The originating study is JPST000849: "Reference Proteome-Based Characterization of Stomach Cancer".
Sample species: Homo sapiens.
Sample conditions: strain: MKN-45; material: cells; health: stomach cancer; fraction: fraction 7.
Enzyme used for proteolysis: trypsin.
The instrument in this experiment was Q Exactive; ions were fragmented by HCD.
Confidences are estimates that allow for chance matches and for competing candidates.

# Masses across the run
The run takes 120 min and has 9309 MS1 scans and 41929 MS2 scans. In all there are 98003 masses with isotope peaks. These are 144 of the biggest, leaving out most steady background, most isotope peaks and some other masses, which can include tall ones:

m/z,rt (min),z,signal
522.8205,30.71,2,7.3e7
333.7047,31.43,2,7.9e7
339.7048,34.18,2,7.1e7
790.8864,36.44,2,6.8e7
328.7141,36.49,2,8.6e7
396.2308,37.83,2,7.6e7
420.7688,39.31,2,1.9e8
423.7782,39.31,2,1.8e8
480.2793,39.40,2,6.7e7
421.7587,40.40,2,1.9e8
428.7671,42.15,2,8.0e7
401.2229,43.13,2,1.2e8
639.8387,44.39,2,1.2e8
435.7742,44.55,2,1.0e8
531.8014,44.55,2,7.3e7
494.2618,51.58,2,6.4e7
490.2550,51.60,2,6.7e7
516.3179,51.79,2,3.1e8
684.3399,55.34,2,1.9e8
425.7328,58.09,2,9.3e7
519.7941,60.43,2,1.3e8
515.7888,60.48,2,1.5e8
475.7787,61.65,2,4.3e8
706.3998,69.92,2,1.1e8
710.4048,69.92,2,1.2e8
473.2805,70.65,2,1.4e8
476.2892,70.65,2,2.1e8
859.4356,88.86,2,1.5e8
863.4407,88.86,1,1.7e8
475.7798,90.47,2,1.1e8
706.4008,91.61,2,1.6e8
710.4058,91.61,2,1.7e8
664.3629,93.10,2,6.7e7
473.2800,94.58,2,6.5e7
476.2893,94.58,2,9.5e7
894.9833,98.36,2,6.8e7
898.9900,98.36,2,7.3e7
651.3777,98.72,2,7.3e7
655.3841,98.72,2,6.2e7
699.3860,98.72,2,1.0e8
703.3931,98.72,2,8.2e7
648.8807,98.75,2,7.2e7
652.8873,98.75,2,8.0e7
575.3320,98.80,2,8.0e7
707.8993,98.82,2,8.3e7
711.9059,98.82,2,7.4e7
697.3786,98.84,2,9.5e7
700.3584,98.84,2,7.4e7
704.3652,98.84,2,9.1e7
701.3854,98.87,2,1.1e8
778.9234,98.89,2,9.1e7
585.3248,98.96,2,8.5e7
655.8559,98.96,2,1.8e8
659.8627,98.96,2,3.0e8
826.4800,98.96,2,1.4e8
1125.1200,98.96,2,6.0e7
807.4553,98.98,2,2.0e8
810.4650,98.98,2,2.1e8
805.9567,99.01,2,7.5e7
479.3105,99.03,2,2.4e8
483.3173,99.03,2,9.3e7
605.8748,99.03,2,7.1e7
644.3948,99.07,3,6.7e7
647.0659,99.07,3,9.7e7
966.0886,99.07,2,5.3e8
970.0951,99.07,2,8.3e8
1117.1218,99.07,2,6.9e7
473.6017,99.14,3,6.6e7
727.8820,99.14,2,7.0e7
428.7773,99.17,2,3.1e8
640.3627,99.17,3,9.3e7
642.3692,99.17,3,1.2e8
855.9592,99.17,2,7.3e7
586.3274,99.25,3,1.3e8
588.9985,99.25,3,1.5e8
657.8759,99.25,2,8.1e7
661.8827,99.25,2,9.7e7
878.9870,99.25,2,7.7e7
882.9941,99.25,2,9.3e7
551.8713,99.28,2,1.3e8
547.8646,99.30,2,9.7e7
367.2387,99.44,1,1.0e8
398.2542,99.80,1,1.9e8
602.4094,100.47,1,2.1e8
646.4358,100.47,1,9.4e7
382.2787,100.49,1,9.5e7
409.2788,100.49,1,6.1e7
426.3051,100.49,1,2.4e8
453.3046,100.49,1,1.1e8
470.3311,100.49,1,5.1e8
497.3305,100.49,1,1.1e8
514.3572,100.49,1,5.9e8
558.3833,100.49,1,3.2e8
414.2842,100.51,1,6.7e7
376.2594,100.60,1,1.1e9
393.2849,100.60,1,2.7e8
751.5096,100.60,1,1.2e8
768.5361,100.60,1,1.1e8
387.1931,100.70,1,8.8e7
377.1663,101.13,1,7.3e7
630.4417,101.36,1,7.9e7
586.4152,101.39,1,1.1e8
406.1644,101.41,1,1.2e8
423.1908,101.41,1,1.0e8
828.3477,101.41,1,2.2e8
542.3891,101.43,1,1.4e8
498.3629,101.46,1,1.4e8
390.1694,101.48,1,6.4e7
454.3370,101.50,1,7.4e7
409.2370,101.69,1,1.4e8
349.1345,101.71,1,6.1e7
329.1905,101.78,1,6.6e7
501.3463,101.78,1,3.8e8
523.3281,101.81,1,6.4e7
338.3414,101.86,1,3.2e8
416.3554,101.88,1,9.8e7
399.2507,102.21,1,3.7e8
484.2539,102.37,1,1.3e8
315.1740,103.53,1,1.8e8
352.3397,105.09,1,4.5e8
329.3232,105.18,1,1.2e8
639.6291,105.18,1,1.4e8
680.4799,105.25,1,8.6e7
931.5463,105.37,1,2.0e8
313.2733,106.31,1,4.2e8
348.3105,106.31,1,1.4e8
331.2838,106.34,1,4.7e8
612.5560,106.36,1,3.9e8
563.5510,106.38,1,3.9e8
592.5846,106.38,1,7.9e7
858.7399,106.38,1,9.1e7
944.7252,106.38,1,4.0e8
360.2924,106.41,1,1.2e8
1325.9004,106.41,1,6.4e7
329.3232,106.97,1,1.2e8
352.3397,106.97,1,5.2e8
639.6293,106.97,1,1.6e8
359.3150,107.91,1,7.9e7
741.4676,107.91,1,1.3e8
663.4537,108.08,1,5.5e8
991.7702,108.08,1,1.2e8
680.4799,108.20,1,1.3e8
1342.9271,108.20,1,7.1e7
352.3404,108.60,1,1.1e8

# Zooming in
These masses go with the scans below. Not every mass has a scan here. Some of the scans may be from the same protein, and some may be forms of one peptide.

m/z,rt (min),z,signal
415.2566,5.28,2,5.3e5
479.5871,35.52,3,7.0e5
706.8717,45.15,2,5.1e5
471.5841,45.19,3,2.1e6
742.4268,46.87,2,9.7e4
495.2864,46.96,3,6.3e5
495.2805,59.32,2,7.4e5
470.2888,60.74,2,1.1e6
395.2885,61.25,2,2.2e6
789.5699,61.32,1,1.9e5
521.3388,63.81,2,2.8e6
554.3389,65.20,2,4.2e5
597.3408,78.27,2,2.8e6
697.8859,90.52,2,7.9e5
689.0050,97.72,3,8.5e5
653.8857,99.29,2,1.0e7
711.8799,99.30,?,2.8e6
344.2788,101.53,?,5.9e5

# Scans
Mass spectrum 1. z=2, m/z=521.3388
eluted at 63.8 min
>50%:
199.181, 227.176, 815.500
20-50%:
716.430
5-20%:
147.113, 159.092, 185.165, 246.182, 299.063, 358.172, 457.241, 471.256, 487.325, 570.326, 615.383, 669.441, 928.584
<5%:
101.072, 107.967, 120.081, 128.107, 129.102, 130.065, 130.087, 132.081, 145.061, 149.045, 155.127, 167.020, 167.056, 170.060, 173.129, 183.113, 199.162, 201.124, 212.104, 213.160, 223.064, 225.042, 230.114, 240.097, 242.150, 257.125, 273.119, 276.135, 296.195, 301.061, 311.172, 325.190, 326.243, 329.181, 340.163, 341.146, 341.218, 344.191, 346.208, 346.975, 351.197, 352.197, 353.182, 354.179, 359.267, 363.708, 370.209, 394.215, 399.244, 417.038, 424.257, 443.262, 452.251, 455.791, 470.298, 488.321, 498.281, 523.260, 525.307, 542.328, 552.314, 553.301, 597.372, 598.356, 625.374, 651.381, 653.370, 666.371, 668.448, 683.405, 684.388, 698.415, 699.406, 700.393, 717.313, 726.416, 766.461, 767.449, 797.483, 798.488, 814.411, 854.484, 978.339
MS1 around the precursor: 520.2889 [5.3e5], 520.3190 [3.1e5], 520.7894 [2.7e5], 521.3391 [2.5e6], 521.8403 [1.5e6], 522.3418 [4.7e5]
Sequence: LLVTQQLVK (confidence 0.99)
Protein: Cullin-associated NEDD8-dissociated protein 1 (CAND1, Q86VP6)
Peaks accounted for:
101.072	Imm-Q
129.102	y1-H2O
130.087	y1-NH3
147.113	y1
173.129	int VT-CO
183.113	int VT-H2O
185.165	int LV-CO
199.181	a2
201.124	int VT
212.104	int TQ-H2O
213.160	int LV
227.176	b2
230.114	int TQ
242.150	int QL
246.182	y2
257.125	int QQ
311.172	int VTQ-H2O
326.243	b3
329.181	int VTQ
340.163	int TQQ-H2O
341.218	int QLV
358.172	int TQQ
359.267	y3
370.209	int QQL
399.244	y7-H2O++
455.791	y8-H2O++
457.241	int VTQQ
470.298	y4-NH3
471.256	int TQQL
487.325	y4
598.356	y5-NH3
615.383	y5
683.405	b6
698.415	y6-H2O
699.406	y6-NH3
716.430	y6
797.483	y7-H2O
815.500	y7
928.584	y8

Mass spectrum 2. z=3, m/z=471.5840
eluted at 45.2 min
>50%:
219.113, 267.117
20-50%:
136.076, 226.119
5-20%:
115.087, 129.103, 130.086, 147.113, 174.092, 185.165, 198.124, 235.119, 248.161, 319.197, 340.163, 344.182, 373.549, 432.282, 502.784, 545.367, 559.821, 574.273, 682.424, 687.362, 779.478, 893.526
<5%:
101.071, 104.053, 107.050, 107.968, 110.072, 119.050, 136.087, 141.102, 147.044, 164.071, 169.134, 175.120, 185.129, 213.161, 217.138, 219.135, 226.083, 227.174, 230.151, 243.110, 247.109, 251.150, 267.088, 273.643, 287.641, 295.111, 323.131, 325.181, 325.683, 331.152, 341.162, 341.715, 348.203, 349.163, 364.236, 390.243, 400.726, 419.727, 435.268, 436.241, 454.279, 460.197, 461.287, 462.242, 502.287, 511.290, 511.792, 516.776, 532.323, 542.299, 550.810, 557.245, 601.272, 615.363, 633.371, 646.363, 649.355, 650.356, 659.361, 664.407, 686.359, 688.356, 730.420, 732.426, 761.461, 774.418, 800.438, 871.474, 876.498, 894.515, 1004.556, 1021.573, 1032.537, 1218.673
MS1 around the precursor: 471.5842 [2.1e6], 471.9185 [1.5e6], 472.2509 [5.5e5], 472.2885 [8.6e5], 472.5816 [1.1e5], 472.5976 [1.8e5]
Sequence: YMPQNPHIIATK (confidence 0.99)
Protein: Histone-binding protein RBBP7 (RBBP7, Q16576)
Peaks accounted for:
101.071	Imm-Q
104.053	Imm-M
110.072	Imm-H
129.103	y1-H2O
130.086	y1-NH3
136.076	Imm-Y
147.113	y1
185.129	int IA
198.124	int PQ-CO
226.119	int PQ
227.174	int II
230.151	y2-H2O
235.119	int PH
243.110	int QN
248.161	y2
251.150	int HI
267.117	a2
295.111	b2
319.197	y3
340.163	int PQN
341.715	y6++
348.203	int PHI
349.163	int NPH
364.236	int HII
373.549	y10+++
390.243	y7++
432.282	y4
461.287	int PHII
502.287	y9-H2O++
502.784	y9-NH3++
511.290	y9++
511.792	y9++ M+1
532.323	int PHIIA
545.367	y5
550.810	y10-H2O++
559.821	y10++
574.273	int PQNPH
633.371	int PHIIAT
664.407	y6-H2O
682.424	y6
687.362	int PQNPHI
761.461	y7-H2O
779.478	y7
876.498	y8-NH3
893.526	y8
1004.556	y9-NH3
1021.573	y9

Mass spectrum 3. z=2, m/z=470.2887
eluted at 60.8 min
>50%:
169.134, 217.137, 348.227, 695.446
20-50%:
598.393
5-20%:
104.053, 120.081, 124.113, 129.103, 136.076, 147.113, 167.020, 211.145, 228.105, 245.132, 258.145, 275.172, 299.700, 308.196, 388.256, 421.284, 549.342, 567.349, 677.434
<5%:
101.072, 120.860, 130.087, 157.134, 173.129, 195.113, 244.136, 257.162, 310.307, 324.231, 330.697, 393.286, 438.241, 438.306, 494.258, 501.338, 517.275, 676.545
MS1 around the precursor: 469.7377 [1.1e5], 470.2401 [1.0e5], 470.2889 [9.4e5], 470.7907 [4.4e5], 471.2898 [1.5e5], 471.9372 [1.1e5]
Sequence: LMPPLIQK (confidence 0.99)
Protein: Transportin-1 (TNPO1, Q92973) (or a close relative)
Peaks accounted for:
101.072	Imm-Q
104.053	Imm-M
129.103	y1-H2O
130.087	y1-NH3
147.113	y1
195.113	int PP
211.145	int PL
217.137	a2
245.132	b2
257.162	y2-H2O
258.145	y2-NH3
275.172	y2
299.700	y5++
308.196	int PPL
324.231	int PLI
348.227	y6++
388.256	y3
421.284	int PPLI
501.338	y4
549.342	int PPLIQ
598.393	y5
695.446	y6

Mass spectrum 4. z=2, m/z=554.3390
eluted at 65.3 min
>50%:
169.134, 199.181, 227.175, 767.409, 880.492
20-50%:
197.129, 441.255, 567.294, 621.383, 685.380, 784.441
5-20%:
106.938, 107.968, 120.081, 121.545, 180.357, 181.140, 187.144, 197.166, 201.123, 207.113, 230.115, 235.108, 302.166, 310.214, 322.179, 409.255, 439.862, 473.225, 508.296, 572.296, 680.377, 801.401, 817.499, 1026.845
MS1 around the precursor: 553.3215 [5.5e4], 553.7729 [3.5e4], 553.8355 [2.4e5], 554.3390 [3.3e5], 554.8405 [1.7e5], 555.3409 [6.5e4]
Sequence: LIPVLVNGM[Oxidation]K[Label:13C(6)15N(2)] (confidence 0.99)
Protein: Transportin-1 (TNPO1, Q92973)
Peaks accounted for:
169.134	int PV-CO
197.129	int PV
199.181	a2
227.175	b2
302.166	y2
310.214	int IPV
409.255	y8-CH4SO++
441.255	y8++
473.225	y4
508.296	y5-CH4SO
572.296	y5
621.383	y6-CH4SO
685.380	y6
817.499	y8-CH4SO

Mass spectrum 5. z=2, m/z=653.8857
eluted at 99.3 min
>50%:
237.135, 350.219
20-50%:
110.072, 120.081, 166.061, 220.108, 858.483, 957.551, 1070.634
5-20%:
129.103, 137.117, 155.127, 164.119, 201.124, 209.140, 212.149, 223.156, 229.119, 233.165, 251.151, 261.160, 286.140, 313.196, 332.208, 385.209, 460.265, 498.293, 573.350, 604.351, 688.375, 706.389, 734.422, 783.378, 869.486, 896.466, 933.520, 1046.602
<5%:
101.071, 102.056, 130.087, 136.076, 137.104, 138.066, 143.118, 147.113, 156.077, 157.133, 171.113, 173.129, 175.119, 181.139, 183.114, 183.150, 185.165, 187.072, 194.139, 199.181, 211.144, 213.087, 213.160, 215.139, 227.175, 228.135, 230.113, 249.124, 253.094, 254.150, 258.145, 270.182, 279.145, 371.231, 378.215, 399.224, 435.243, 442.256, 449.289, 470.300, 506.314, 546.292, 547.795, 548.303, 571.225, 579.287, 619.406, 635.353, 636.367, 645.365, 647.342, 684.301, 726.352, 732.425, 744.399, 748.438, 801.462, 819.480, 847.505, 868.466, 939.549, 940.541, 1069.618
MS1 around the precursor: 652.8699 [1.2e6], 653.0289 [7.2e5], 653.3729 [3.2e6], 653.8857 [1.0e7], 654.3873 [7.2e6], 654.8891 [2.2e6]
Sequence: VHLVGIDIFTGK[Label:13C(6)15N(2)] (confidence 0.99)
Protein: Eukaryotic translation initiation factor 5A-1 (EIF5A, P63241) (or a close relative)
Peaks accounted for:
110.072	Imm-H
120.081	Imm-F
137.117	y1-H2O
143.118	int GI-CO
155.127	y1
171.113	int GI
185.165	int LV-CO
194.139	y2-H2O
201.124	int ID-CO
209.140	a2
212.149	y2
213.160	int LV
223.156	int HL-CO
229.119	int ID
233.165	int IF-CO
237.135	b2
249.124	int FT
251.151	int HL
261.160	int IF
270.182	int LVG
286.140	int GID
313.196	y3
332.208	b3-H2O
350.219	b3
385.209	int VGID
399.224	int GIDI
442.256	y4-H2O
449.289	b4
460.265	y4
506.314	b5
573.350	y5
604.351	y11++
645.365	p-NH3++
688.375	y6
734.422	b7
801.462	y7
847.505	b8
858.483	y8
939.549	y9-H2O
957.551	y9
1070.634	y10

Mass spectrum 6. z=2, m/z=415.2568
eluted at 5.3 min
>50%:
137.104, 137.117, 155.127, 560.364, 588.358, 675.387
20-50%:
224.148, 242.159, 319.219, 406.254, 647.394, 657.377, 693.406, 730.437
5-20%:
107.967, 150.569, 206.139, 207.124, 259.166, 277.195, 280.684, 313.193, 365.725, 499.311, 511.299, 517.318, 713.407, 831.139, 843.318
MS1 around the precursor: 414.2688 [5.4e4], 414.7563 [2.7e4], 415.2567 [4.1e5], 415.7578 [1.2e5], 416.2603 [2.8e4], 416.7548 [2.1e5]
Sequence: K[Label:13C(6)15N(2)]SR[Label:13C(6)15N(4)]PTSK[Label:13C(6)15N(2)] (confidence 0.90)
Protein: Replication factor C subunit 1 (RFC1, P35251)
Peaks accounted for:
137.117	y1-H2O
155.127	y1
206.139	b2-H2O
207.124	b2-NH3
224.148	b2
242.159	y2
406.254	p-H2O++
560.364	a5
588.358	b5
647.394	a6
657.377	b6-H2O
675.387	b6
693.406	y6

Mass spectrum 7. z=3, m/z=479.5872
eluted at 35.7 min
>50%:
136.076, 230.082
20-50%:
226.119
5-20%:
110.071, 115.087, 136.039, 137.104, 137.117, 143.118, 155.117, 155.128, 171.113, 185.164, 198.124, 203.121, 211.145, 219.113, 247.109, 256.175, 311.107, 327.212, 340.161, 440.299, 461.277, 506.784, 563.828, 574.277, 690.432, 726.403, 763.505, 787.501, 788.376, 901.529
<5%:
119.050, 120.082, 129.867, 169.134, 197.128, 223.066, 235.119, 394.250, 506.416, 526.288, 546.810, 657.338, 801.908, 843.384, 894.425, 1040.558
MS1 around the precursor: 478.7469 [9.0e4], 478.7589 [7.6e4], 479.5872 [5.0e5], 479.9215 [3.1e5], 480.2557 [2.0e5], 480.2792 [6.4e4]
Sequence: YM[Oxidation]PQNPHIIATK[Label:13C(6)15N(2)] (confidence 0.99)
Protein: Histone-binding protein RBBP7 (RBBP7, Q16576)
Peaks accounted for:
110.071	Imm-H
136.076	Imm-Y
137.117	y1-H2O
155.128	y1
247.109	b2-CH4SO
256.175	y2
311.107	b2
327.212	y3
340.161	int PQN
394.250	y7++
440.299	y4
506.784	y9-NH3++
563.828	y10++
574.277	int PQNPH
787.501	y7
901.529	y8

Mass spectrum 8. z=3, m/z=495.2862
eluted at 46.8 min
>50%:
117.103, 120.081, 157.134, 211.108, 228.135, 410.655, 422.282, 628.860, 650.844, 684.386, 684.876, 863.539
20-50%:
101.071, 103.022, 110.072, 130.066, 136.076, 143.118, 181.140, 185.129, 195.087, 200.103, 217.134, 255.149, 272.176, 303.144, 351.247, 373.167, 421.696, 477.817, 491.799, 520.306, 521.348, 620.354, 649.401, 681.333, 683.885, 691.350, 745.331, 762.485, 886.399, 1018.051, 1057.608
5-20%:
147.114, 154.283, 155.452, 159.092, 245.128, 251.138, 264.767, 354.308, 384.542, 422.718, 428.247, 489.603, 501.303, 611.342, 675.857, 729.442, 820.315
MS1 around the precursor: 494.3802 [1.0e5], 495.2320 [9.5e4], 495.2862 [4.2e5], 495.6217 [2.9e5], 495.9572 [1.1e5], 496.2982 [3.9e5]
Sequence: VQAQGHTLQVAGLR[Label:13C(6)] (confidence 0.99)
Protein: Aldehyde dehydrogenase family 16 member A1 (ALDH16A1, Q8IZ83)
Peaks accounted for:
101.071	Imm-Q
110.072	Imm-H
181.140	y1
195.087	int GH
200.103	int QA
211.108	b2-NH3
228.135	b2
351.247	y3
422.282	y4
489.603	p-NH3+++
491.799	y9-H2O++
520.306	y10-H2O++
521.348	y5
620.354	y12-NH3++
628.860	y12++
649.401	y6
683.885	y13-H2O++
684.386	y13-NH3++
762.485	y7
863.539	y8
1057.608	y10

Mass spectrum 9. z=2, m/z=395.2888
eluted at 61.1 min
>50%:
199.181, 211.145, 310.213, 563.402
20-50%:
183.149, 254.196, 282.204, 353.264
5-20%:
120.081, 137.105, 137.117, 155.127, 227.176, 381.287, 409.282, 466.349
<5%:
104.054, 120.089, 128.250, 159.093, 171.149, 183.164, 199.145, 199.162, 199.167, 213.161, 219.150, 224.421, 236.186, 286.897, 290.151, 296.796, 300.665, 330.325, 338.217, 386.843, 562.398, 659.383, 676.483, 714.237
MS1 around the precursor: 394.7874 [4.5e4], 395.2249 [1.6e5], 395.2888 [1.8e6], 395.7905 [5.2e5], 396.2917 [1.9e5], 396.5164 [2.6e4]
Sequence: IIPLVVK[Label:13C(6)15N(2)] (confidence 0.98)
Protein: Cullin-associated NEDD8-dissociated protein 1 (CAND1, Q86VP6) (or a close relative)
Peaks accounted for:
137.117	y1-H2O
155.127	y1
171.149	int VV-CO
183.149	int IP-CO
199.145	int VV
199.181	a2
211.145	int IP
213.161	int LV
227.176	b2
236.186	y2-H2O
254.196	y2
282.204	y5++
310.213	int PLV
353.264	y3
409.282	int PLVV
466.349	y4
563.402	y5
676.483	y6

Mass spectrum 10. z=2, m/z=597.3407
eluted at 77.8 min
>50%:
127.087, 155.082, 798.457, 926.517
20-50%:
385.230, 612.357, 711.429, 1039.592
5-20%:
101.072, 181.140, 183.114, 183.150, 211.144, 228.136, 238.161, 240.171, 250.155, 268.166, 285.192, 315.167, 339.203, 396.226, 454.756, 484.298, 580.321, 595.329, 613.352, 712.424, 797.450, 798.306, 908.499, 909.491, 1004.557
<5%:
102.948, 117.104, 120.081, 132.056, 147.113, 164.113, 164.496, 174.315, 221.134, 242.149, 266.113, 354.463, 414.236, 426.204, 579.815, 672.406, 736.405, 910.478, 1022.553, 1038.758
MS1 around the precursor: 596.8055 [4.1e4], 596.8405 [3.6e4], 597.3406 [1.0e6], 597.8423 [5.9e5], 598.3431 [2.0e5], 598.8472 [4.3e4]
Sequence: GPLQSVQVFGR[Label:13C(6)] (confidence 0.99)
Protein: Small ribosomal subunit protein uS9 (RPS16, P62249)
Peaks accounted for:
101.072	Imm-Q
120.081	Imm-F
127.087	a2
155.082	b2
164.113	y1-NH3
181.140	y1
183.150	int PL-CO
211.144	int PL
221.134	y2-NH3
228.136	int VQ
238.161	y2
240.171	a3
242.149	int LQ
250.155	b3-H2O
268.166	b3
315.167	int QSV
339.203	int PLQ
385.230	y3
396.226	b4
414.236	int SVQV
454.756	y8-H2O++
484.298	y4
595.329	y5-NH3
612.357	y5
711.429	y6
798.457	y7
908.499	y8-H2O
909.491	y8-NH3
926.517	y8
1039.592	y9

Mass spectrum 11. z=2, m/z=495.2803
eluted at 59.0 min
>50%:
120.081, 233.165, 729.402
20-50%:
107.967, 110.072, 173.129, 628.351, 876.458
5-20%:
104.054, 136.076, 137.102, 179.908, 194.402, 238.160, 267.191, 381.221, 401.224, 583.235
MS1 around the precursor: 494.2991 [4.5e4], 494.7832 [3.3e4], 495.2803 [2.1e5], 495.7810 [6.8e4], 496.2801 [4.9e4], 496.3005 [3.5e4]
Sequence: IFTNLYGR[Label:13C(6)] (confidence 0.99)
Protein: NADH dehydrogenase [ubiquinone] flavoprotein 1, mitochondrial (NDUFV1, P49821)
Peaks accounted for:
120.081	Imm-F
136.076	Imm-Y
233.165	a2
238.160	y2
401.224	y3
628.351	y5
729.402	y6
876.458	y7

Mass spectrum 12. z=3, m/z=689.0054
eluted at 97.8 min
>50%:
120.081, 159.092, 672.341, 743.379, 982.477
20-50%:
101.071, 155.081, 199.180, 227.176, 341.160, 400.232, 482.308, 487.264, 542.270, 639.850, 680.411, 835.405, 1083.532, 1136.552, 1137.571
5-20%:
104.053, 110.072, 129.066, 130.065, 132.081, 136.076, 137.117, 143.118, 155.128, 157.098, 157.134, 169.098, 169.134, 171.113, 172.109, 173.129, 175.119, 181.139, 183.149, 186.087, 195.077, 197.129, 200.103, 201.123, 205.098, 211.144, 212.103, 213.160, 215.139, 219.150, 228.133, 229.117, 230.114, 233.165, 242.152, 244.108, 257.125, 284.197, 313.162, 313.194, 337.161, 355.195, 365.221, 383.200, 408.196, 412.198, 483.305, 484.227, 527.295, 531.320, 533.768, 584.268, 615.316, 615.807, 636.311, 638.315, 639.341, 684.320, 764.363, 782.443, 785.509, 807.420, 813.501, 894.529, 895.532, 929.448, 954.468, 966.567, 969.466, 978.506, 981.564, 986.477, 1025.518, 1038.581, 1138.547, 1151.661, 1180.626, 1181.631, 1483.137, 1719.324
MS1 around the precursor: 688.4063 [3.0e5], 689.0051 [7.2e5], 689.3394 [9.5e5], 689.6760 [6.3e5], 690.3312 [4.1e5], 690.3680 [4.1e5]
Sequence: GAVEAAHQAFPGWAGQSPGAR (confidence 0.99)
Protein: Aldehyde dehydrogenase family 16 member A1 (ALDH16A1, Q8IZ83)
Peaks accounted for:
101.071	a2
110.072	Imm-H
120.081	Imm-F
129.066	b2
143.118	int AV-CO
155.081	int PG
159.092	Imm-W
171.113	int AV
172.109	int QA-CO
175.119	y1
186.087	int GQ
200.103	int QA
201.123	int VE-CO
228.133	b3
229.117	int VE
244.108	int GW
257.125	int AGQ
337.161	int AHQ
341.160	int PGW
383.200	y4-NH3
400.232	y4
408.196	int AAHQ
412.198	int PGWA
484.227	int HQAF
487.264	y5
542.270	y11++
615.316	y6
615.807	y12++
636.311	b7
672.341	y7
743.379	y8
764.363	b8
835.405	b9
929.448	y9
969.466	y10-NH3
982.477	b10
986.477	y10
1083.532	y11
1136.552	b12

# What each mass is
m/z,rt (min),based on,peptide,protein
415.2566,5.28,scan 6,K[Label:13C(6)15N(2)]SR[Label:13C(6)15N(4)]PTSK[Label:13C(6)15N(2)],RFC1
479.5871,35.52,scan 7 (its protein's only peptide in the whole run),YM[Oxidation]PQNPHIIATK[Label:13C(6)15N(2)],RBBP7 (rests on one peptide)
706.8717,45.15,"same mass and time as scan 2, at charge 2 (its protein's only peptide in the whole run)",YMPQNPHIIATK,RBBP7 (rests on one peptide)
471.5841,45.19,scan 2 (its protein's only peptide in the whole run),YMPQNPHIIATK,RBBP7 (rests on one peptide)
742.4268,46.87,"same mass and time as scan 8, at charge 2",VQAQGHTLQVAGLR[Label:13C(6)],ALDH16A1
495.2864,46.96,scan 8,VQAQGHTLQVAGLR[Label:13C(6)],ALDH16A1
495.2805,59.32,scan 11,IFTNLYGR[Label:13C(6)],NDUFV1
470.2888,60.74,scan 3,LMPPLIQK,TNPO1 (or a close relative)
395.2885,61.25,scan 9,IIPLVVK[Label:13C(6)15N(2)],CAND1 (or a close relative)
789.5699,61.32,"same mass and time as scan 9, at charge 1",IIPLVVK[Label:13C(6)15N(2)],CAND1 (or a close relative)
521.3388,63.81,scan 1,LLVTQQLVK,CAND1
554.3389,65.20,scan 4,LIPVLVNGM[Oxidation]K[Label:13C(6)15N(2)],TNPO1
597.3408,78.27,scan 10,GPLQSVQVFGR[Label:13C(6)],RPS16
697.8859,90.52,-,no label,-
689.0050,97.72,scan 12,GAVEAAHQAFPGWAGQSPGAR,ALDH16A1
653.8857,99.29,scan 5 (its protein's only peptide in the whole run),VHLVGIDIFTGK[Label:13C(6)15N(2)],EIF5A (or a close relative) (rests on one peptide)
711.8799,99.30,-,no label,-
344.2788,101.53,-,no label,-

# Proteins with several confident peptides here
- Scans 1 and 9: 2 peptides of Cullin-associated NEDD8-dissociated protein 1 (CAND1, Q86VP6). These scans cover residues 256-262 and 540-548 of its 1230 residues. 1 of the peptides could also come from a close relative.
- Scans 3 and 4: 2 peptides of Transportin-1 (TNPO1, Q92973). These scans cover residues 308-317 and 573-580 of its 898 residues. 1 of the peptides could also come from a close relative.
- Scans 8 and 12: 2 peptides of Aldehyde dehydrogenase family 16 member A1 (ALDH16A1, Q8IZ83). These scans cover residues 568-588 and 638-651 of its 802 residues.